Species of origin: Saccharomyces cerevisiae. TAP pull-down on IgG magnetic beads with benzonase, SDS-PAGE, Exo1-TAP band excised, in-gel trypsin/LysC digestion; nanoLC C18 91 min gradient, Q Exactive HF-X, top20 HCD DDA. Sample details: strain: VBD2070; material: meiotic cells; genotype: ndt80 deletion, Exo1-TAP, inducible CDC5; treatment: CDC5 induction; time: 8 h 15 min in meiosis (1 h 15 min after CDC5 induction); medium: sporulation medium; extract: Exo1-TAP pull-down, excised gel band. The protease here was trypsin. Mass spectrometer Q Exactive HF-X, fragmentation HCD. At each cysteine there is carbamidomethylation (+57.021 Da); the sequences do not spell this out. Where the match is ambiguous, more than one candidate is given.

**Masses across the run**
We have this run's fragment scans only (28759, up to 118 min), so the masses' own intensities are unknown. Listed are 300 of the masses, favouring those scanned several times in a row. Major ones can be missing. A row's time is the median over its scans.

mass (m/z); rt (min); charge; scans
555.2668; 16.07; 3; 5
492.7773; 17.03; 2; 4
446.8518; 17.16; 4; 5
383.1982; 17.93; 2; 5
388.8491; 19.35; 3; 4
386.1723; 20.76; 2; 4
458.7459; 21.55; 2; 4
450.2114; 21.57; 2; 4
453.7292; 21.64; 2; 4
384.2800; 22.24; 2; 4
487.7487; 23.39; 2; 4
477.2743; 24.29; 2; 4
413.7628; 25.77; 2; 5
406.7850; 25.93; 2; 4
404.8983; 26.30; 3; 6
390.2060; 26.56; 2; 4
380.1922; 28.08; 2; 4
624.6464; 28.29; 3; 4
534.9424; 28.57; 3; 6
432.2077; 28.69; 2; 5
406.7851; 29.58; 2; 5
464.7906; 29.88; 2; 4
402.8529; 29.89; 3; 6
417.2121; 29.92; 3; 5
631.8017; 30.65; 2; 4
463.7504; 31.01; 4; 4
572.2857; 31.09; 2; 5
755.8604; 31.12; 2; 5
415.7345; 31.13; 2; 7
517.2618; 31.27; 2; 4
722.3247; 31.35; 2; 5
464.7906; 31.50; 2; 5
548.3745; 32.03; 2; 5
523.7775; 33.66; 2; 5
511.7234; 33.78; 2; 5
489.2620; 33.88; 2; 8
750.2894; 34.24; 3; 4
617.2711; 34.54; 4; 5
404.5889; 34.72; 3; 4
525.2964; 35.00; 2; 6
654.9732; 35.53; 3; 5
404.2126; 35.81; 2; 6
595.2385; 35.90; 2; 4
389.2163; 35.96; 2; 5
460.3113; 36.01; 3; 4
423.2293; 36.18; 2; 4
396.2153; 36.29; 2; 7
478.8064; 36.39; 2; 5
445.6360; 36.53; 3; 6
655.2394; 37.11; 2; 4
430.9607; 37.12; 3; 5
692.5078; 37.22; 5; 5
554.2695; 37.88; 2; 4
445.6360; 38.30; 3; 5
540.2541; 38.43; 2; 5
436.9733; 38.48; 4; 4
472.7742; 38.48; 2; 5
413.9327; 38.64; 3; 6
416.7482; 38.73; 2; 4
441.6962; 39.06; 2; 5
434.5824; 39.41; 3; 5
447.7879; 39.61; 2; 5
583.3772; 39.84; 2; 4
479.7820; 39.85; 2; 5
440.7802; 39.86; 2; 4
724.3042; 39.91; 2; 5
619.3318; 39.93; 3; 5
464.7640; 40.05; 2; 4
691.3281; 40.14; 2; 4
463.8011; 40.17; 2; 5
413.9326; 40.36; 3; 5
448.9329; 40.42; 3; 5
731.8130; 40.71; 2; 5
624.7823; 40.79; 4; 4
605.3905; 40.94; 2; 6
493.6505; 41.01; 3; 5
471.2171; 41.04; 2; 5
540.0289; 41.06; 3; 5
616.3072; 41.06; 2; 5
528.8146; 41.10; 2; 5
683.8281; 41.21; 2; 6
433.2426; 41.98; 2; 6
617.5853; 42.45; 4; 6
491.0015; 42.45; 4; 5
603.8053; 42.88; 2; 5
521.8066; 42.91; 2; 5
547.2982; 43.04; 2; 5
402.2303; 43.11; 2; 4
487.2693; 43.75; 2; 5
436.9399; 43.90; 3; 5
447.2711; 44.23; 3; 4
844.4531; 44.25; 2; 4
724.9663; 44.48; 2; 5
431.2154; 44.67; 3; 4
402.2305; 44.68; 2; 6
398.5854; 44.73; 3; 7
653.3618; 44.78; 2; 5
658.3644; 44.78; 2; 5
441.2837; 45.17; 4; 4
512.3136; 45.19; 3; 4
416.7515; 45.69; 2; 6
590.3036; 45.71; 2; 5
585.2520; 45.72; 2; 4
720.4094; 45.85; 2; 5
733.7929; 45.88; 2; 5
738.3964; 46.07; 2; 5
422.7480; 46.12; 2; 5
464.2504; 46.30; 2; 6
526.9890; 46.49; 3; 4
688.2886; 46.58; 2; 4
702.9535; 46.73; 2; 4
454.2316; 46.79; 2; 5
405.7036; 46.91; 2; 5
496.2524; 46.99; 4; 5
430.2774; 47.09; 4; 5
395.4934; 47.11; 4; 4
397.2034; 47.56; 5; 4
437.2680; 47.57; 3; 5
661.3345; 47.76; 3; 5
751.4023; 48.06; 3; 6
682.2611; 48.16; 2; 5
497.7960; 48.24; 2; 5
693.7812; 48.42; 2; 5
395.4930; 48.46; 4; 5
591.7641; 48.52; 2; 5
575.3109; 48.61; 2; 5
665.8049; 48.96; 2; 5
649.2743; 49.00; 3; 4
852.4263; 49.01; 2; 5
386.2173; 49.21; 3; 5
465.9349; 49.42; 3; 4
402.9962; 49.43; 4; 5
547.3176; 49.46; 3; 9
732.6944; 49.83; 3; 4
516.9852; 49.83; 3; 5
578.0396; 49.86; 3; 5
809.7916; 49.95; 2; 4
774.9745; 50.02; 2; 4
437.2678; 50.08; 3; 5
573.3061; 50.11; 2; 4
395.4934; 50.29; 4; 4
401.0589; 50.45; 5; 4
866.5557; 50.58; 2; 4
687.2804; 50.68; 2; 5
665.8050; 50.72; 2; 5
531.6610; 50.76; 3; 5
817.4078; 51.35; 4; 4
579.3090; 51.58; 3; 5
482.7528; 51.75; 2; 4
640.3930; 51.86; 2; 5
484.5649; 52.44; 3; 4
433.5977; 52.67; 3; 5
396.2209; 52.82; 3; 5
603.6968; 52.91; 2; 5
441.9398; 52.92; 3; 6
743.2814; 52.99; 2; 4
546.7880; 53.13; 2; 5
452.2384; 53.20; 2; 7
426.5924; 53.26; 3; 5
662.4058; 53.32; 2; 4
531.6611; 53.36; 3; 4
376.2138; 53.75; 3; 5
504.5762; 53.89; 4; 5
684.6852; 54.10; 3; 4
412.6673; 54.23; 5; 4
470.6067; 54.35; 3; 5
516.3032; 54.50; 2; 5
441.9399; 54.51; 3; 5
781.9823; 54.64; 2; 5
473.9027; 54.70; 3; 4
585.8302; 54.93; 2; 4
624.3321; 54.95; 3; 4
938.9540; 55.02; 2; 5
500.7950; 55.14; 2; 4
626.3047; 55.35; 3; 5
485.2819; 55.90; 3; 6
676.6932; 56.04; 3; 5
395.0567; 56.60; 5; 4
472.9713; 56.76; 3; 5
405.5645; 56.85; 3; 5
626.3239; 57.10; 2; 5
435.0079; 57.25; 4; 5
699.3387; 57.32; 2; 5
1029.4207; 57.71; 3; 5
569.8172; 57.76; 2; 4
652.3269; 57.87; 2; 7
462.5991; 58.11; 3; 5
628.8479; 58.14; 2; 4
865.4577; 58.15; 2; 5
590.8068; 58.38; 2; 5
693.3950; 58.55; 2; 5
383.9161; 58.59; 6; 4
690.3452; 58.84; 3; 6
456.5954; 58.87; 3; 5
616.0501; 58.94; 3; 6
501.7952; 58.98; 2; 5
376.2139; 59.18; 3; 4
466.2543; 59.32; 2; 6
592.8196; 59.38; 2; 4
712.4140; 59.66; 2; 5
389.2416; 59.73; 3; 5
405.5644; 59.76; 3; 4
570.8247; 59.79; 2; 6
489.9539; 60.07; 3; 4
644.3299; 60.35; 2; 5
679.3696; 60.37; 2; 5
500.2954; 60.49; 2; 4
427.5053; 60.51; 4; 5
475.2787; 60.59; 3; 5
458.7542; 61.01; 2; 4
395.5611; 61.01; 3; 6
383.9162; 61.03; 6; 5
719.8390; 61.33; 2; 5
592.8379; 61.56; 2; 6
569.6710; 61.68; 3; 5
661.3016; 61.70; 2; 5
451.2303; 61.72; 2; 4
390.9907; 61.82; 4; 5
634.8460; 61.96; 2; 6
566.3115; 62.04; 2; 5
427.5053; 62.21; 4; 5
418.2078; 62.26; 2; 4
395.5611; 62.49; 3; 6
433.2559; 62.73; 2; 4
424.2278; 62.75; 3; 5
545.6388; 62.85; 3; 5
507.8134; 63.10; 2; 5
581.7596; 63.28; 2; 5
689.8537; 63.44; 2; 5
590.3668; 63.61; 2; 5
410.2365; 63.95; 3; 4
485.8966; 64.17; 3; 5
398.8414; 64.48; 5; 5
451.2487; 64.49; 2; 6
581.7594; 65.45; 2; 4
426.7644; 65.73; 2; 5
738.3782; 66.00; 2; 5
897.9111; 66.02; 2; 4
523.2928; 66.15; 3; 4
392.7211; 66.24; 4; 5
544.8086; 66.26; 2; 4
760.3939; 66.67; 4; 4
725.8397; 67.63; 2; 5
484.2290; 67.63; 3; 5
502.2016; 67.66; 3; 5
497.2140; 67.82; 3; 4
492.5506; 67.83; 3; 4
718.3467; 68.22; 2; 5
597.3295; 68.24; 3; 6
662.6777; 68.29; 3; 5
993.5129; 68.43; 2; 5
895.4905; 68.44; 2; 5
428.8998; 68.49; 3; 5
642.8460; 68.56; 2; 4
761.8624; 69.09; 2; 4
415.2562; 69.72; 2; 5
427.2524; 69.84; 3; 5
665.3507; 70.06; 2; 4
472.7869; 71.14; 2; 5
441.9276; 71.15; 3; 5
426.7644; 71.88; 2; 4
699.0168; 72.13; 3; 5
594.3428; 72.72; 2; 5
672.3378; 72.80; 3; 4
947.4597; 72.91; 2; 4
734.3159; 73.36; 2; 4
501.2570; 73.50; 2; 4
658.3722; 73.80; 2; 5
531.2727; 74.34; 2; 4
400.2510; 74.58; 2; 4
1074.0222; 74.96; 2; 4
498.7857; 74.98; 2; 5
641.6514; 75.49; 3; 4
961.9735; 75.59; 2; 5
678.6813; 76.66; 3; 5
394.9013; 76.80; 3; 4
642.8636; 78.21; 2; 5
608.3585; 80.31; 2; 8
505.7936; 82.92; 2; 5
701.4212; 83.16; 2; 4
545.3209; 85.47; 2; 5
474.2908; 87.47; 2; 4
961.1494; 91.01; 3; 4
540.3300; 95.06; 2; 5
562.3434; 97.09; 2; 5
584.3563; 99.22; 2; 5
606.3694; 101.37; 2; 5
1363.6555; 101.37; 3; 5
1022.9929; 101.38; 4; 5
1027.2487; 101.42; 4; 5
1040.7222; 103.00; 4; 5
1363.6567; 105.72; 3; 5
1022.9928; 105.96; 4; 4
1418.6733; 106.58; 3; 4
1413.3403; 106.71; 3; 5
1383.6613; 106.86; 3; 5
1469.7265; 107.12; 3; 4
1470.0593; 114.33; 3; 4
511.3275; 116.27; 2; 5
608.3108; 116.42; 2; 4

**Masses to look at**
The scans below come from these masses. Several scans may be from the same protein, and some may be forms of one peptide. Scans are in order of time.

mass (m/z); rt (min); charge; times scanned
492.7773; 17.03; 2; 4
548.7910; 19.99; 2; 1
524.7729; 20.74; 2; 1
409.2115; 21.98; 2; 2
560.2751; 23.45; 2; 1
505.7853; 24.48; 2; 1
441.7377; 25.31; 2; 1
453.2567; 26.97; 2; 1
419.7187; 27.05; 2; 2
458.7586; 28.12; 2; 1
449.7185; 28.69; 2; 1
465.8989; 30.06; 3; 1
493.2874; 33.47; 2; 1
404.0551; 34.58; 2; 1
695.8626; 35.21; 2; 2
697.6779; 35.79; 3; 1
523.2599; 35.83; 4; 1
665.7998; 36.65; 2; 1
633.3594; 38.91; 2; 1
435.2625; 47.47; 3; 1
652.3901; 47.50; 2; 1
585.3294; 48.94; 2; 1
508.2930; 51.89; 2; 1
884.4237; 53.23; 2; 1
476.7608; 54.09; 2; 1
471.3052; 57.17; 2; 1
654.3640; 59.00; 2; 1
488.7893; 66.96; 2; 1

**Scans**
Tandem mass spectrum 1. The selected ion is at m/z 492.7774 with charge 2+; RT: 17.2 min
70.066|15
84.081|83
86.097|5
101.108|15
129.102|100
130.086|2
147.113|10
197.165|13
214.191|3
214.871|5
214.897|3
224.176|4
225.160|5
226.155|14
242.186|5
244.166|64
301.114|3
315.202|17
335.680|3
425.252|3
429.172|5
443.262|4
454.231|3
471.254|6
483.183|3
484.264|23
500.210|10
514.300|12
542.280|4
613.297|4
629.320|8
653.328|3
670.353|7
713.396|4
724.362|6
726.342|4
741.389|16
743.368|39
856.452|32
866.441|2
Plausible peptides:
1. KLNDAQAPK	0.99
Protein: Immunoglobulin G-binding protein A (spa, P38507, Staphylococcus aureus), a common contaminant
Labelled peaks: 147.113 -> y(1), 244.166 -> y(2), 315.202 -> y(3), 443.262 -> y(4), 514.300 -> y(5), 629.320 -> y(6), 743.368 -> y(7), 856.452 -> y(8), 242.186 -> b(2), 471.254 -> b(4), 670.353 -> b(6), 335.680 -> b(6)++, 741.389 -> b(7), 129.102 -> y(1)-H2O, 130.086 -> y(1)-NH3, 226.155 -> y(2)-H2O, 425.252 -> y(4)-H2O, 726.342 -> y(7)-NH3, 224.176 -> b(2)-H2O, 225.160 -> b(2)-NH3, 454.231 -> b(4)-NH3, 653.328 -> b(6)-NH3, 724.362 -> b(7)-NH3, 101.108 -> a(1), 214.191 -> a(2), 713.396 -> a(7), 484.264 -> prec-NH3++, 301.114 -> internal NDA, 429.172 -> internal NDAQ, 70.066 -> imm. P, 84.081 -> imm. K-NH3, 86.097 -> imm. L/I

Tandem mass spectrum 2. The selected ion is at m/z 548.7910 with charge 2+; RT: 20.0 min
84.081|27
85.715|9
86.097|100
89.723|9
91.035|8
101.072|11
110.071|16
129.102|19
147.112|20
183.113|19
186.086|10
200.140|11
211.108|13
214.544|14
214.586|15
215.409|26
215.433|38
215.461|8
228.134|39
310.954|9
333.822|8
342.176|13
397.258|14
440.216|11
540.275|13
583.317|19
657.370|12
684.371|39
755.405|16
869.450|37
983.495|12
Plausible peptides:
1. LNNATGEHLK	0.99
Protein: Cell division control protein 25 (CDC25, P04821)
Labelled peaks: 147.112 -> y(1), 397.258 -> y(3), 583.317 -> y(5), 684.371 -> y(6), 755.405 -> y(7), 869.450 -> y(8), 983.495 -> y(9), 228.134 -> b(2), 342.176 -> b(3), 129.102 -> y(1)-H2O, 211.108 -> b(2)-NH3, 200.140 -> a(2), 540.275 -> prec-NH3++, 186.086 -> internal NA, 84.081 -> imm. K-NH3, 86.097 -> imm. L/I, 110.071 -> imm. H

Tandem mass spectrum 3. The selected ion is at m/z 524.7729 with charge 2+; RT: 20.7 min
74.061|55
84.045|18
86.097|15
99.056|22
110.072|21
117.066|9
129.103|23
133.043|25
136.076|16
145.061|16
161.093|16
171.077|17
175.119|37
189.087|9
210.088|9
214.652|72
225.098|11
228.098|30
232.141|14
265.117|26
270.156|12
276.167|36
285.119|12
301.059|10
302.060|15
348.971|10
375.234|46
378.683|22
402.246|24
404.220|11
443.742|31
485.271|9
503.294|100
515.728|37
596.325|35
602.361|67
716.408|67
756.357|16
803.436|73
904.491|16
Plausible peptides:
1. GSTSNVQVTR	0.99
Protein: GID complex subunit 5 (VID28, P40547)
Labelled peaks: 175.119 -> y(1), 276.167 -> y(2), 375.234 -> y(3), 503.294 -> y(4), 602.361 -> y(5), 716.408 -> y(6), 803.436 -> y(7), 904.491 -> y(8), 145.061 -> b(2), 443.742 -> y(8)-H2O++, 228.098 -> b(3)-H2O, 756.357 -> b(8)-NH3, 117.066 -> a(2), 161.093 -> internal ST-CO, 171.077 -> internal ST-H2O, 189.087 -> internal ST, 74.061 -> imm. T, 84.045 -> imm. Q-NH3

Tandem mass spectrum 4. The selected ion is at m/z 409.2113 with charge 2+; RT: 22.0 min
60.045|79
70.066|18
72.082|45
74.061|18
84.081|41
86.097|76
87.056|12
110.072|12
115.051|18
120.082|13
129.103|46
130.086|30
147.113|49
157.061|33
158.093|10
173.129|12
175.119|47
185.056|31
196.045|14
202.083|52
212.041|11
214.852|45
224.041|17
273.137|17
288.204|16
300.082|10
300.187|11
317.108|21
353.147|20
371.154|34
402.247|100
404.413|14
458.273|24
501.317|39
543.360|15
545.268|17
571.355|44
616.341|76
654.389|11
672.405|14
Plausible peptides:
1. SNDVNIR	0.99
Protein: GID complex subunit 5 (VID28, P40547)
Labelled peaks: 175.119 -> y(1), 288.204 -> y(2), 402.247 -> y(3), 501.317 -> y(4), 616.341 -> y(5), 202.083 -> b(2), 317.108 -> b(3), 158.093 -> y(1)-NH3, 185.056 -> b(2)-NH3, 300.082 -> b(3)-NH3, 60.045 -> a(1), 72.082 -> imm. V, 86.097 -> imm. L/I, 87.056 -> imm. N

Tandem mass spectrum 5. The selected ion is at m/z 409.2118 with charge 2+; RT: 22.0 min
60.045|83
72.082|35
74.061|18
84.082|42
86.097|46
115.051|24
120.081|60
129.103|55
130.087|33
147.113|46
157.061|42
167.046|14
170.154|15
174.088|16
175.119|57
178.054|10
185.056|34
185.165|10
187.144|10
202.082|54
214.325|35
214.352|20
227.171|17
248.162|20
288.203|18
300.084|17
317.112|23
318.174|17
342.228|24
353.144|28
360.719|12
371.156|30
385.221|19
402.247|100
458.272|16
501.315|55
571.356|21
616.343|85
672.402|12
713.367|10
Same precursor as scan 4 and at about the same time. The peaks in common include that scan's b(2), b(3), y(1), y(2), y(3), y(4) and y(5).
Plausible peptides:
1. SNDVNIR	0.99
Protein: GID complex subunit 5 (VID28, P40547)
Labelled peaks: 175.119 -> y(1), 288.203 -> y(2), 402.247 -> y(3), 501.315 -> y(4), 616.343 -> y(5), 202.082 -> b(2), 317.112 -> b(3), 385.221 -> y(3)-NH3, 185.056 -> b(2)-NH3, 300.084 -> b(3)-NH3, 60.045 -> a(1), 174.088 -> a(2), 72.082 -> imm. V, 86.097 -> imm. L/I

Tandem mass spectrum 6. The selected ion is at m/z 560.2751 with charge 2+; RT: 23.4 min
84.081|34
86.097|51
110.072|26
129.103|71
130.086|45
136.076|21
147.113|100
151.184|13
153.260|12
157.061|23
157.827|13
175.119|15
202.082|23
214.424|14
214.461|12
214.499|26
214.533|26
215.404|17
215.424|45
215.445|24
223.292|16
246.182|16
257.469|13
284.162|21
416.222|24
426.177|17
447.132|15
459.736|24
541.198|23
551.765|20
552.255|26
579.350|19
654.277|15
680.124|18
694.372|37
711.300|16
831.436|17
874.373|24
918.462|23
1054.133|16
Plausible peptides:
1. SNSHDLGYVK	0.99
Protein: Importin subunit beta-2 (KAP104, P38217)
Labelled peaks: 147.113 -> y(1), 246.182 -> y(2), 579.350 -> y(5), 694.372 -> y(6), 831.436 -> y(7), 416.222 -> y(7)++, 918.462 -> y(8), 459.736 -> y(8)++, 202.082 -> b(2), 426.177 -> b(4), 541.198 -> b(5), 654.277 -> b(6), 711.300 -> b(7), 874.373 -> b(8), 129.103 -> y(1)-H2O, 130.086 -> y(1)-NH3, 551.765 -> prec-NH3++, 84.081 -> imm. K-NH3, 86.097 -> imm. L/I, 110.072 -> imm. H, 136.076 -> imm. Y

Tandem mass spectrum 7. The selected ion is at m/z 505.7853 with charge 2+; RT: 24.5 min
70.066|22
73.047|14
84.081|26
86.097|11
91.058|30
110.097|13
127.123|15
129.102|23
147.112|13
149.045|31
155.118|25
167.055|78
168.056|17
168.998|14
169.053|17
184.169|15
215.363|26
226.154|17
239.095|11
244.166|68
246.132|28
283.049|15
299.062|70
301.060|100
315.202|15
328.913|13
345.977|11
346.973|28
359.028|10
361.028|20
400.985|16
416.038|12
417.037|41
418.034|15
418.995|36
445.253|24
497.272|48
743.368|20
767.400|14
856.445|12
Relative to scan 1, the neutral mass is about 26.02 Da heavier. The peaks in common include that scan's y(1), y(2), y(3), y(7) and y(8). Moved by the same mass: scan 1's b(4) to 497.272, b(7) to 767.400.
Plausible peptides:
1. (+26)-KLNDAQAPK	0.90
Protein: Immunoglobulin G-binding protein A (spa, P38507, Staphylococcus aureus), a common contaminant
Labelled peaks: 147.112 -> y(1), 244.166 -> y(2), 315.202 -> y(3), 743.368 -> y(7), 856.445 -> y(8), 155.118 -> b(1), 497.272 -> b(4), 767.400 -> b(7), 129.102 -> y(1)-H2O, 226.154 -> y(2)-H2O, 127.123 -> a(1), 70.066 -> imm. P, 84.081 -> imm. K-NH3, 86.097 -> imm. L/I

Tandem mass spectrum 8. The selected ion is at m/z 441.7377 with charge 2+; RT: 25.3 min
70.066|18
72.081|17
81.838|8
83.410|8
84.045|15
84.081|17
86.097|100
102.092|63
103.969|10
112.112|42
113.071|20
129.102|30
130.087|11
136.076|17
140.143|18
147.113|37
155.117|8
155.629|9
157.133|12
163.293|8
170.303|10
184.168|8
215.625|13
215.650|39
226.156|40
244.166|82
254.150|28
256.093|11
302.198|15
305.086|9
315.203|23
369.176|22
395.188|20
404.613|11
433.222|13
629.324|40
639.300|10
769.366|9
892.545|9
Relative to scan 7, the neutral mass is about 128.10 Da lighter. Recurring here: scan 7's y(1), y(2) and y(3). Shifted by that mass: scan 7's b(4) to 369.176 (b(3) here).
Plausible peptides:
1. (+26)-LNDAQAPK	0.90
Protein: Immunoglobulin G-binding protein A (spa, P38507, Staphylococcus aureus), a common contaminant
Labelled peaks: 147.113 -> y(1), 244.166 -> y(2), 315.203 -> y(3), 629.324 -> y(6), 254.150 -> b(2), 369.176 -> b(3), 129.102 -> y(1)-H2O, 130.087 -> y(1)-NH3, 112.112 -> a(1), 226.156 -> a(2), 433.222 -> prec-NH3++, 70.066 -> imm. P, 84.045 -> imm. Q-NH3, 84.081 -> imm. K-NH3, 86.097 -> imm. L/I

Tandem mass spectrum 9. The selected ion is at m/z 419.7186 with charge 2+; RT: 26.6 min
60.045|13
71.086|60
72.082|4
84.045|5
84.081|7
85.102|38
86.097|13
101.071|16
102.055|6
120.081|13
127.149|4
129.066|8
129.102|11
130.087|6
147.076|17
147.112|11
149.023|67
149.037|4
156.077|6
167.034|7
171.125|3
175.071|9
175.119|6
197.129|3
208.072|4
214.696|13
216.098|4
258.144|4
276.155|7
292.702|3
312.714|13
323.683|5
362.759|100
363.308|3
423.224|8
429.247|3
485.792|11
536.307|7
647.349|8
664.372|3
Plausible peptides:
1. SSQIFEK	0.98
Protein: Cell division control protein 25 (CDC25, P04821)
Labelled peaks: 147.112 -> y(1), 276.155 -> y(2), 423.224 -> y(3), 536.307 -> y(4), 664.372 -> y(5), 175.071 -> b(2), 129.102 -> y(1)-H2O, 130.087 -> y(1)-NH3, 258.144 -> y(2)-H2O, 323.683 -> y(5)-H2O++, 60.045 -> a(1), 147.076 -> a(2), 84.045 -> imm. E-H2O, 84.081 -> imm. K-NH3, 86.097 -> imm. L/I, 101.071 -> imm. Q, 102.055 -> imm. E, 120.081 -> imm. F

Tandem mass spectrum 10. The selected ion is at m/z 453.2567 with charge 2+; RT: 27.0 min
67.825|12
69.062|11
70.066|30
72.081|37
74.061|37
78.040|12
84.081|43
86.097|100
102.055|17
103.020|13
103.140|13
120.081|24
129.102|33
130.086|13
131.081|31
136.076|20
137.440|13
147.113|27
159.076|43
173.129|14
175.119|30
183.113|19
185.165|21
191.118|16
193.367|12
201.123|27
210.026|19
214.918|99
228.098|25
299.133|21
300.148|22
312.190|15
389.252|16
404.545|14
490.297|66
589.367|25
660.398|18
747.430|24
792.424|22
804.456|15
Plausible peptides:
1. TGSAVTLTR	0.99
Protein: Negative regulator of sporulation MDS3 (MDS3, P53094)
Labelled peaks: 175.119 -> y(1), 389.252 -> y(3), 490.297 -> y(4), 589.367 -> y(5), 660.398 -> y(6), 747.430 -> y(7), 804.456 -> y(8), 159.076 -> b(2), 228.098 -> b(3)-H2O, 299.133 -> b(4)-H2O, 74.061 -> a(1), 131.081 -> a(2), 173.129 -> internal VT-CO, 183.113 -> internal VT-H2O, 201.123 -> internal VT, 72.081 -> imm. V, 86.097 -> imm. L/I

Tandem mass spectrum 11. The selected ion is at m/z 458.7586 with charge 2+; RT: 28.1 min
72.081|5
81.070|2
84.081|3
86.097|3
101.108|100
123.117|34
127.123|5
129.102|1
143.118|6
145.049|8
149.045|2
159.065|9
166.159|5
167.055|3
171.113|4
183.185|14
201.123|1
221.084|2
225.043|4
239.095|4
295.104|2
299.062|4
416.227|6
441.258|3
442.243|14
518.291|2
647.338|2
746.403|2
Plausible peptides:
1. AVVEGLNSK	0.90
Protein: mRNA transport regulator MTR10 (MTR10, Q99189)
Labelled peaks: 518.291 -> y(5), 647.338 -> y(6), 746.403 -> y(7), 171.113 -> b(2), 129.102 -> y(1)-H2O, 143.118 -> a(2), 72.081 -> imm. V, 84.081 -> imm. K-NH3, 86.097 -> imm. L/I, 101.108 -> imm. K

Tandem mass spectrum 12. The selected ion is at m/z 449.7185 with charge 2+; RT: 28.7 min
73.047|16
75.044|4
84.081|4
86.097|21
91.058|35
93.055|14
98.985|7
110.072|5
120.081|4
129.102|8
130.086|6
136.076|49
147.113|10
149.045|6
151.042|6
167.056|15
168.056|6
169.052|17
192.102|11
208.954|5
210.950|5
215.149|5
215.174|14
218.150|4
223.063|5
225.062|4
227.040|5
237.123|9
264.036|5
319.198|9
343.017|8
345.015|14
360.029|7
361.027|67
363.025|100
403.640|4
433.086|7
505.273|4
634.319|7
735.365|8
Plausible peptides:
1. YTEWTAK	0.99
Protein: mRNA transport regulator MTR10 (MTR10, Q99189)
Labelled peaks: 147.113 -> y(1), 218.150 -> y(2), 319.198 -> y(3), 505.273 -> y(4), 634.319 -> y(5), 735.365 -> y(6), 129.102 -> y(1)-H2O, 130.086 -> y(1)-NH3, 237.123 -> a(2), 84.081 -> imm. K-NH3, 136.076 -> imm. Y

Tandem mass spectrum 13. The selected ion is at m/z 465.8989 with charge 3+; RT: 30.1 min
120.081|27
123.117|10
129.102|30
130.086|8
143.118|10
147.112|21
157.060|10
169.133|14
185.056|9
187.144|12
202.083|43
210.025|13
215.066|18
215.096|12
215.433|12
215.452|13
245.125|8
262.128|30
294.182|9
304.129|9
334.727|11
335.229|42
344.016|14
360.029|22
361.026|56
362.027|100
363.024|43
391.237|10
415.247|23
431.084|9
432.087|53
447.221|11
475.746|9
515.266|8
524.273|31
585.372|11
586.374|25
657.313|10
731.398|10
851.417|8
Plausible peptides:
1. SNFPVGHHEPFK	0.99
Protein: Cell division control protein 25 (CDC25, P04821)
Labelled peaks: 147.112 -> y(1), 294.182 -> y(2), 391.237 -> y(3), 851.417 -> y(7), 475.746 -> y(8)++, 524.273 -> y(9)++, 202.083 -> b(2), 129.102 -> y(1)-H2O, 130.086 -> y(1)-NH3, 515.266 -> y(9)-H2O++, 185.056 -> b(2)-NH3, 657.313 -> internal PVGHHE, 120.081 -> imm. F

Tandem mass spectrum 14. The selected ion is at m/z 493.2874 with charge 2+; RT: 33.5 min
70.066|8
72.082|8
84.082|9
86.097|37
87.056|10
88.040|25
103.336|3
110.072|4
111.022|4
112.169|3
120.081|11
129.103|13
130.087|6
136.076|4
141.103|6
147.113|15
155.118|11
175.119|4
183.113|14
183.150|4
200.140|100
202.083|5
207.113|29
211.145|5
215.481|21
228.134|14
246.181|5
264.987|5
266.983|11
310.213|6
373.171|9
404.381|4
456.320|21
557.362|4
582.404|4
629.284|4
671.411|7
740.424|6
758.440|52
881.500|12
Plausible peptides:
1. NISNTPLVK	0.98
Protein: Cell division control protein 25 (CDC25, P04821)
Labelled peaks: 147.113 -> y(1), 246.181 -> y(2), 456.320 -> y(4), 557.362 -> y(5), 671.411 -> y(6), 758.440 -> y(7), 228.134 -> b(2), 129.103 -> y(1)-H2O, 130.087 -> y(1)-NH3, 740.424 -> y(7)-H2O, 87.056 -> a(1), 200.140 -> a(2), 183.150 -> internal PL-CO, 202.083 -> internal SN, 211.145 -> internal PL, 310.213 -> internal PLV, 70.066 -> imm. P, 72.082 -> imm. V, 84.082 -> imm. K-NH3, 86.097 -> imm. L/I

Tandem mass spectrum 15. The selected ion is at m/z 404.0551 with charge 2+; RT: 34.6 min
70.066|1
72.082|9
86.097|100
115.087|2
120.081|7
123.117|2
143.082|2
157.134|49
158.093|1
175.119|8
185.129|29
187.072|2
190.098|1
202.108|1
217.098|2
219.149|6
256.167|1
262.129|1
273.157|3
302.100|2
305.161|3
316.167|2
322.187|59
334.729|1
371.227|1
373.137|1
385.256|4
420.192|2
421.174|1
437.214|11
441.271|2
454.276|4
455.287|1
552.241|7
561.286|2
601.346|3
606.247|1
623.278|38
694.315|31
Plausible peptides: not identified
Part of the spectrum fits: LAADDFR [z=2] - 175.119 -> y(1), 185.129 -> b(2), 256.167 -> b(3), 322.187 -> y(2), 437.214 -> y(3), 552.241 -> y(4), 623.278 -> y(5), 694.315 -> y(6)

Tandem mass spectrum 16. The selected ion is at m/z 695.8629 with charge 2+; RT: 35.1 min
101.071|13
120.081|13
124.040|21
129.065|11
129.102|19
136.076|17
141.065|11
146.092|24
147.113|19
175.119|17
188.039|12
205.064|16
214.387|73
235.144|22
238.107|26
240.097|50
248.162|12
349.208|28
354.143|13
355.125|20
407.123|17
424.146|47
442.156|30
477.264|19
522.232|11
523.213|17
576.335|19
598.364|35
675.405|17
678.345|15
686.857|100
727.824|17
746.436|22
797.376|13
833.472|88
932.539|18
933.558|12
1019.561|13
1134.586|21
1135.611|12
Plausible peptides:
1. QQDSVSAVVQTTK	0.99
Protein: Cell division control protein 25 (CDC25, P04821)
Labelled peaks: 147.113 -> y(1), 248.162 -> y(2), 349.208 -> y(3), 477.264 -> y(4), 576.335 -> y(5), 675.405 -> y(6), 746.436 -> y(7), 833.472 -> y(8), 932.539 -> y(9), 1019.561 -> y(10), 1134.586 -> y(11), 129.102 -> y(1)-H2O, 240.097 -> b(2)-NH3, 354.143 -> b(3)-H2O, 355.125 -> b(3)-NH3, 442.156 -> b(4)-NH3, 797.376 -> b(8)-H2O, 101.071 -> a(1), 686.857 -> prec-H2O++

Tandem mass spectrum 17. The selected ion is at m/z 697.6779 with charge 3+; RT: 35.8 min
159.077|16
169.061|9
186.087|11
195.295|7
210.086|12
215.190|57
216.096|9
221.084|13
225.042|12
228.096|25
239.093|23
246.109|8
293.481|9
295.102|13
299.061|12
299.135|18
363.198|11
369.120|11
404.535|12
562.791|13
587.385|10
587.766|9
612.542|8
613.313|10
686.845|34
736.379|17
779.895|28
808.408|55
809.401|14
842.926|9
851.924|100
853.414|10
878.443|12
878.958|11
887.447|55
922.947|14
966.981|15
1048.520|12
Plausible peptides:
1. ASSAASGSVFTPFNRPSHNR selected as M+1	0.99
Protein: Cell division control protein 25 (CDC25, P04821)
Labelled peaks: 562.791 -> y(9)++, 613.313 -> y(10)++, 686.845 -> y(11)++, 736.379 -> y(12)++, 779.895 -> y(13)++, 808.408 -> y(14)++, 851.924 -> y(15)++, 887.447 -> y(16)++, 922.947 -> y(17)++, 159.077 -> b(2), 246.109 -> b(3), 842.926 -> y(15)-H2O++, 878.443 -> y(16)-H2O++, 228.096 -> b(3)-H2O, 299.135 -> b(4)-H2O, 216.096 -> internal ASG

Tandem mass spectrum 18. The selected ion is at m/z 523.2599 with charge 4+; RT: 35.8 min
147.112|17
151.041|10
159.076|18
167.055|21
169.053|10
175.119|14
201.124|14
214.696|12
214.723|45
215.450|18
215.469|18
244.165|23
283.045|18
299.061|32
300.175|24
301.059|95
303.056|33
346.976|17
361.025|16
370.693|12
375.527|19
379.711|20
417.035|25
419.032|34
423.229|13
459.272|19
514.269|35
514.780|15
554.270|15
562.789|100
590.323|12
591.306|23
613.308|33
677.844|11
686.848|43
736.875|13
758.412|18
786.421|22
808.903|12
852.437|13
Plausible peptides:
1. ASSAASGSVFTPFNRPSHNR	0.90
Protein: Cell division control protein 25 (CDC25, P04821)
Labelled peaks: 175.119 -> y(1), 514.269 -> y(8)++, 562.789 -> y(9)++, 375.527 -> y(9)+++, 613.308 -> y(10)++, 686.848 -> y(11)++, 159.076 -> b(2), 554.270 -> y(9)-NH3++, 677.844 -> y(11)-H2O++

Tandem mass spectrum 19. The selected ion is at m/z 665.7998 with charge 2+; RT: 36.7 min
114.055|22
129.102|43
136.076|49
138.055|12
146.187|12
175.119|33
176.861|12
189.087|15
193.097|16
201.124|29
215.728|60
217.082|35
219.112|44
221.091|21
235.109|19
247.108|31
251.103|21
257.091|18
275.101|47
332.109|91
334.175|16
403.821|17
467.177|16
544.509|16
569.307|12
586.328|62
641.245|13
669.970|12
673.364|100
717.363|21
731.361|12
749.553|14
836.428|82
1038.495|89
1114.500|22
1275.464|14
Plausible peptides:
1. TDDYYSPSVQR	0.99
Protein: Negative regulator of sporulation MDS3 (MDS3, P53094)
Labelled peaks: 175.119 -> y(1), 586.328 -> y(5), 673.364 -> y(6), 836.428 -> y(7), 1114.500 -> y(9), 217.082 -> b(2), 332.109 -> b(3), 569.307 -> y(5)-NH3, 189.087 -> a(2), 251.103 -> internal YS, 136.076 -> imm. Y

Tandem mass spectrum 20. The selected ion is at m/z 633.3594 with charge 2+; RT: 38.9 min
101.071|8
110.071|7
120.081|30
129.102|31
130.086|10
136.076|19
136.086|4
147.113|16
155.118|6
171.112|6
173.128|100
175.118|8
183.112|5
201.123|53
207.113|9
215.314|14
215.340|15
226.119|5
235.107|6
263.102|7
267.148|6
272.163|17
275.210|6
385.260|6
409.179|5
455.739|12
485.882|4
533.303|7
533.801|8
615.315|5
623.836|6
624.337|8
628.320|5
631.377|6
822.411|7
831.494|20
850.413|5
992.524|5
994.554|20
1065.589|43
Plausible peptides:
1. TVAYSLENLKK	0.99
Protein: GID complex subunit 5 (VID28, P40547)
Labelled peaks: 147.113 -> y(1), 275.210 -> y(2), 631.377 -> y(5), 831.494 -> y(7), 994.554 -> y(8), 1065.589 -> y(9), 533.303 -> y(9)++, 201.123 -> b(2), 272.163 -> b(3), 129.102 -> y(1)-H2O, 130.086 -> y(1)-NH3, 183.112 -> b(2)-H2O, 173.128 -> a(2), 171.112 -> internal VA, 207.113 -> internal AY-CO, 235.107 -> internal AY, 136.076 -> imm. Y, 533.801 -> y(9)++ M+1

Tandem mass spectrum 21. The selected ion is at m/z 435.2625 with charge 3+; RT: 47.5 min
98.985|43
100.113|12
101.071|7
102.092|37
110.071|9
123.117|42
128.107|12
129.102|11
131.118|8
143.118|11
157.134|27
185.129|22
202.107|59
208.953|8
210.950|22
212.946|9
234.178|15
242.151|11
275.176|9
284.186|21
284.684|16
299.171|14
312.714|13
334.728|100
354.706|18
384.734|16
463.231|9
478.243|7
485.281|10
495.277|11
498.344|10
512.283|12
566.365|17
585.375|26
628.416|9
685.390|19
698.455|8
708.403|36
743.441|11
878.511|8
Plausible peptides:
1. IALQGIPVHEVK	0.90
Protein: GID complex subunit 5 (VID28, P40547)
Labelled peaks: 512.283 -> y(4), 708.403 -> y(6), 354.706 -> y(6)++, 878.511 -> y(8), 185.129 -> b(2), 129.102 -> y(1)-H2O, 495.277 -> y(9)-NH3++, 157.134 -> a(2), 101.071 -> imm. Q, 110.071 -> imm. H

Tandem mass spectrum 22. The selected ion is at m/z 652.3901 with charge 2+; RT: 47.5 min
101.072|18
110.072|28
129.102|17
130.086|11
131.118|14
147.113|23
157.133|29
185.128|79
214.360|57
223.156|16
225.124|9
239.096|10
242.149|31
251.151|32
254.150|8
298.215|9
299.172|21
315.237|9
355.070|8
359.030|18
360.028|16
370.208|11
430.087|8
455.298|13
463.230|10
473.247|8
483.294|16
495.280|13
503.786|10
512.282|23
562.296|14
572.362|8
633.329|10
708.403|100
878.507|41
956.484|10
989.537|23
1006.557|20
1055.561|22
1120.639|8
Same neutral mass as scan 21, in a different charge state and at about the same time. Recurring here: scan 21's b(2), y(4), y(6) and y(8).
Plausible peptides:
1. IALQGIPVHEVK	0.99
Protein: GID complex subunit 5 (VID28, P40547)
Labelled peaks: 147.113 -> y(1), 512.282 -> y(4), 708.403 -> y(6), 878.507 -> y(8), 1006.557 -> y(9), 503.786 -> y(9)++, 185.128 -> b(2), 298.215 -> b(3), 483.294 -> b(5), 129.102 -> y(1)-H2O, 130.086 -> y(1)-NH3, 989.537 -> y(9)-NH3, 495.280 -> y(9)-NH3++, 157.133 -> a(2), 455.298 -> a(5), 242.149 -> internal LQ, 299.172 -> internal LQG, 370.208 -> internal ALQG, 463.230 -> internal PVHE, 562.296 -> internal PVHEV, 101.072 -> imm. Q, 110.072 -> imm. H

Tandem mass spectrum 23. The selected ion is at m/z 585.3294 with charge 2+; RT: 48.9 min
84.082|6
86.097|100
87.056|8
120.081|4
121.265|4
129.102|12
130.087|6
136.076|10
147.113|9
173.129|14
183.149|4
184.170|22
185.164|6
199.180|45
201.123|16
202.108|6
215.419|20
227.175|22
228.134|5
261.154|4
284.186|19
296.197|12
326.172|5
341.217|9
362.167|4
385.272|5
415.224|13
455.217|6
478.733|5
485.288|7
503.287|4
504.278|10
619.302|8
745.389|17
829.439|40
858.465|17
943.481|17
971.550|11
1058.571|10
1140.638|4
Plausible peptides:
1. LLNPLDTQQK	0.99
Protein: GID complex subunit 5 (VID28, P40547)
Labelled peaks: 147.113 -> y(1), 504.278 -> y(4), 619.302 -> y(5), 829.439 -> y(7), 415.224 -> y(7)++, 943.481 -> y(8), 227.175 -> b(2), 341.217 -> b(3), 129.102 -> y(1)-H2O, 130.087 -> y(1)-NH3, 199.180 -> a(2), 228.134 -> internal LN, 326.172 -> internal PLD, 84.082 -> imm. K-NH3, 86.097 -> imm. L/I, 87.056 -> imm. N

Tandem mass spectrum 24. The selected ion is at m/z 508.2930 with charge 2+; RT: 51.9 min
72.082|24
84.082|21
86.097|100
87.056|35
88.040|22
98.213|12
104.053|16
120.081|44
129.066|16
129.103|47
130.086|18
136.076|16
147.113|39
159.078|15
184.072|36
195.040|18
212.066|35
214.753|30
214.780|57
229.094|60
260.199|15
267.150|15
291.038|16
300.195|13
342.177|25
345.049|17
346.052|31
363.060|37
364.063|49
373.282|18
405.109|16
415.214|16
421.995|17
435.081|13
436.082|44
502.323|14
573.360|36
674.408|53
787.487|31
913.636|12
Plausible peptides:
1. NNLTAELLK	0.99
Protein: Cell division control protein 25 (CDC25, P04821)
Labelled peaks: 147.113 -> y(1), 260.199 -> y(2), 373.282 -> y(3), 502.323 -> y(4), 573.360 -> y(5), 674.408 -> y(6), 787.487 -> y(7), 229.094 -> b(2), 342.177 -> b(3), 129.103 -> y(1)-H2O, 130.086 -> y(1)-NH3, 212.066 -> b(2)-NH3, 87.056 -> a(1), 84.082 -> imm. K-NH3, 86.097 -> imm. L/I

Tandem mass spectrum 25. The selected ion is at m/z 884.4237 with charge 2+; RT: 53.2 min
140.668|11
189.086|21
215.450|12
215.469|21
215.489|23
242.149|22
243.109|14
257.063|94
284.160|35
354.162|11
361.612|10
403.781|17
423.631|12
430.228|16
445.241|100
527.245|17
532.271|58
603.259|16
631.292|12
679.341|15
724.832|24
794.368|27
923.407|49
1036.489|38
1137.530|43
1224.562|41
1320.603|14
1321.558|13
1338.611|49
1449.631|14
Plausible peptides:
1. TSIQNSTLEDFSPSNK	0.99
Protein: Cell division control protein 25 (CDC25, P04821)
Labelled peaks: 445.241 -> y(4), 532.271 -> y(5), 679.341 -> y(6), 794.368 -> y(7), 923.407 -> y(8), 1036.489 -> y(9), 1137.530 -> y(10), 1224.562 -> y(11), 1338.611 -> y(12), 189.086 -> b(2), 430.228 -> b(4), 1320.603 -> y(12)-H2O, 1449.631 -> y(13)-NH3, 724.832 -> y(13)-H2O++, 284.160 -> b(3)-H2O, 527.245 -> b(5)-NH3, 242.149 -> internal IQ, 243.109 -> internal QN

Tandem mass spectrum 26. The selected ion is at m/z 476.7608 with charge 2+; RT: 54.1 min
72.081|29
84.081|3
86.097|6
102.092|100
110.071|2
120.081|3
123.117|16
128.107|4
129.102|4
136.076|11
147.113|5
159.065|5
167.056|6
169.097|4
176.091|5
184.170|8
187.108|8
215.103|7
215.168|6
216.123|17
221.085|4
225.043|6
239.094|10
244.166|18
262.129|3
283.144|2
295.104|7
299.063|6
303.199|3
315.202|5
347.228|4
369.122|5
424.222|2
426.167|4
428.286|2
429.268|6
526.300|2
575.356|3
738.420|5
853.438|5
Plausible peptides:
1. VDYFLAPK	0.99
Protein: GID complex subunit 5 (VID28, P40547)
Labelled peaks: 147.113 -> y(1), 244.166 -> y(2), 315.202 -> y(3), 428.286 -> y(4), 575.356 -> y(5), 738.420 -> y(6), 853.438 -> y(7), 215.103 -> b(2), 129.102 -> y(1)-H2O, 187.108 -> a(2), 424.222 -> internal YFL, 426.167 -> internal DYF, 72.081 -> imm. V, 84.081 -> imm. K-NH3, 86.097 -> imm. L/I, 120.081 -> imm. F, 136.076 -> imm. Y

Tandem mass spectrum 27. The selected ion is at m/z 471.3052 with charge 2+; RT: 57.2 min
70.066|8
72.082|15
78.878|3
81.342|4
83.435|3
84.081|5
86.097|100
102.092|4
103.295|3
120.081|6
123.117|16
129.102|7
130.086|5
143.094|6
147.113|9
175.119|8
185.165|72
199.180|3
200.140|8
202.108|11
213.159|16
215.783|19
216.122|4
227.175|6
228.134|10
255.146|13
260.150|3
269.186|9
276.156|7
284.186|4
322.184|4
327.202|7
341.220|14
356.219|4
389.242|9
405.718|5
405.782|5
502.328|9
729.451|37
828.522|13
Plausible peptides:
1. IVNILLEK	0.99
Protein: GID complex subunit 5 (VID28, P40547)
Labelled peaks: 147.113 -> y(1), 276.156 -> y(2), 389.242 -> y(3), 502.328 -> y(4), 729.451 -> y(6), 828.522 -> y(7), 213.159 -> b(2), 327.202 -> b(3), 129.102 -> y(1)-H2O, 130.086 -> y(1)-NH3, 356.219 -> y(6)-H2O++, 185.165 -> a(2), 199.180 -> internal IL-CO, 200.140 -> internal NI-CO, 227.175 -> internal IL, 228.134 -> internal NI, 341.220 -> internal NIL, 72.082 -> imm. V, 84.081 -> imm. K-NH3, 86.097 -> imm. L/I

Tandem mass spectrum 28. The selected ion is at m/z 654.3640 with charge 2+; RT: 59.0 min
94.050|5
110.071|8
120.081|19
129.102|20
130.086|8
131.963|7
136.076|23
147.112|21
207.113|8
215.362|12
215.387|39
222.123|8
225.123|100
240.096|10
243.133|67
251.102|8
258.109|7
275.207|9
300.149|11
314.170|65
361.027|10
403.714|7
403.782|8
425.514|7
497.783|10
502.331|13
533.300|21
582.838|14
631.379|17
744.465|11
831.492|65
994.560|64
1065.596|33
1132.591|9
Compared with scan 20, this peptide measures about 42.01 Da heavier. The peaks in common include scan 20's y(1), y(2), y(5), y(7), y(8), y(9) and y(9)++. Shifted by that mass: that scan's b(2) to 243.133, b(3) to 314.170.
Plausible peptides:
1. (ac)-TVAYSLENLKK	0.99
Protein: GID complex subunit 5 (VID28, P40547)
Labelled peaks: 147.112 -> y(1), 275.207 -> y(2), 502.331 -> y(4), 631.379 -> y(5), 744.465 -> y(6), 831.492 -> y(7), 994.560 -> y(8), 497.783 -> y(8)++, 1065.596 -> y(9), 533.300 -> y(9)++, 582.838 -> y(10)++, 243.133 -> b(2), 314.170 -> b(3), 129.102 -> y(1)-H2O, 130.086 -> y(1)-NH3, 225.123 -> b(2)-H2O, 251.102 -> internal YS, 136.076 -> imm. Y

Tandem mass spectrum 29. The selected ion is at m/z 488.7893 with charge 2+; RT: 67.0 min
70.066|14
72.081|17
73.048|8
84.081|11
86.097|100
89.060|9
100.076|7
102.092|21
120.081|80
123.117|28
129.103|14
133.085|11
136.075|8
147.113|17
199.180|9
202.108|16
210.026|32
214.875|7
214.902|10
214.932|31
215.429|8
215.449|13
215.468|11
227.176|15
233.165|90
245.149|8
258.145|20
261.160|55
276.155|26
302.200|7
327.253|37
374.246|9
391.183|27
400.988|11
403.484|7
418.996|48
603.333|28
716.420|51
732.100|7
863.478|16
Plausible peptides:
1. LFLLVDEK	0.99
Protein: GID complex subunit 5 (VID28, P40547)
Labelled peaks: 147.113 -> y(1), 276.155 -> y(2), 391.183 -> y(3), 603.333 -> y(5), 716.420 -> y(6), 863.478 -> y(7), 261.160 -> b(2), 374.246 -> b(3), 129.103 -> y(1)-H2O, 258.145 -> y(2)-H2O, 233.165 -> a(2), 199.180 -> internal LL-CO, 227.176 -> internal LL, 72.081 -> imm. V, 84.081 -> imm. K-NH3, 86.097 -> imm. L/I, 120.081 -> imm. F

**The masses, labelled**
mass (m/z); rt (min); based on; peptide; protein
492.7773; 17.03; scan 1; KLNDAQAPK; spa of Staphylococcus aureus, a contaminant
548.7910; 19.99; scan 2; LNNATGEHLK; CDC25
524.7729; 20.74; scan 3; GSTSNVQVTR; VID28
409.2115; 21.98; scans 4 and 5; SNDVNIR; VID28
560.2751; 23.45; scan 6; SNSHDLGYVK; KAP104
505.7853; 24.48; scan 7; (+26)-KLNDAQAPK; spa of Staphylococcus aureus, a contaminant
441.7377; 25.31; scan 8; (+26)-LNDAQAPK; spa of Staphylococcus aureus, a contaminant
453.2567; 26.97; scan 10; TGSAVTLTR; MDS3
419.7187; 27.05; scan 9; SSQIFEK; CDC25
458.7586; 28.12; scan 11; AVVEGLNSK; MTR10
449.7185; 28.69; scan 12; YTEWTAK; MTR10
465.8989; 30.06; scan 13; SNFPVGHHEPFK; CDC25
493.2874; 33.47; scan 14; NISNTPLVK; CDC25
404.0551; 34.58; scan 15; unassigned; -
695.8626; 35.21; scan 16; QQDSVSAVVQTTK; CDC25
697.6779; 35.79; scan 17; ASSAASGSVFTPFNRPSHNR selected as M+1; CDC25
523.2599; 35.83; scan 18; ASSAASGSVFTPFNRPSHNR; CDC25
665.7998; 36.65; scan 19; TDDYYSPSVQR; MDS3
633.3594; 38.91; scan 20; TVAYSLENLKK; VID28
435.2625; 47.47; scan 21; IALQGIPVHEVK; VID28
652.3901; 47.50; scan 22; IALQGIPVHEVK; VID28
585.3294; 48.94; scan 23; LLNPLDTQQK; VID28
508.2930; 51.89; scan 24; NNLTAELLK; CDC25
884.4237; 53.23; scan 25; TSIQNSTLEDFSPSNK; CDC25
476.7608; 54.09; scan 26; VDYFLAPK; VID28
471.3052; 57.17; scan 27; IVNILLEK; VID28
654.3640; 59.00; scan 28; (ac)-TVAYSLENLKK; VID28
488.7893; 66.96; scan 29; LFLLVDEK; VID28

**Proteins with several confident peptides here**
- Scans 1, 7 and 8: 2 peptides of Immunoglobulin G-binding protein A (spa, P38507, Staphylococcus aureus), a common contaminant. These scans cover residues 261-269 of its 508 residues.
- Scans 2, 9, 13, 14, 16, 17, 18, 24 and 25: 8 peptides of Cell division control protein 25 (CDC25, P04821). These scans cover residues 638-653, 778-797, 825-841, 951-971, 1046-1054 and 1259-1271 of its 1589 residues.
- Scans 3, 4, 5, 20, 21, 22, 23, 26, 27, 28 and 29: 8 peptides of GID complex subunit 5 (VID28, P40547). These scans cover residues 2-12, 25-32, 157-164, 297-303, 590-601, 661-668, 701-710 and 865-874 of its 921 residues.
- Scans 10 and 19: 2 peptides of Negative regulator of sporulation MDS3 (MDS3, P53094). These scans cover residues 42-50 and 435-445 of its 1487 residues.
- Scans 11 and 12: 2 peptides of mRNA transport regulator MTR10 (MTR10, Q99189). These scans cover residues 497-503 and 938-946 of its 972 residues.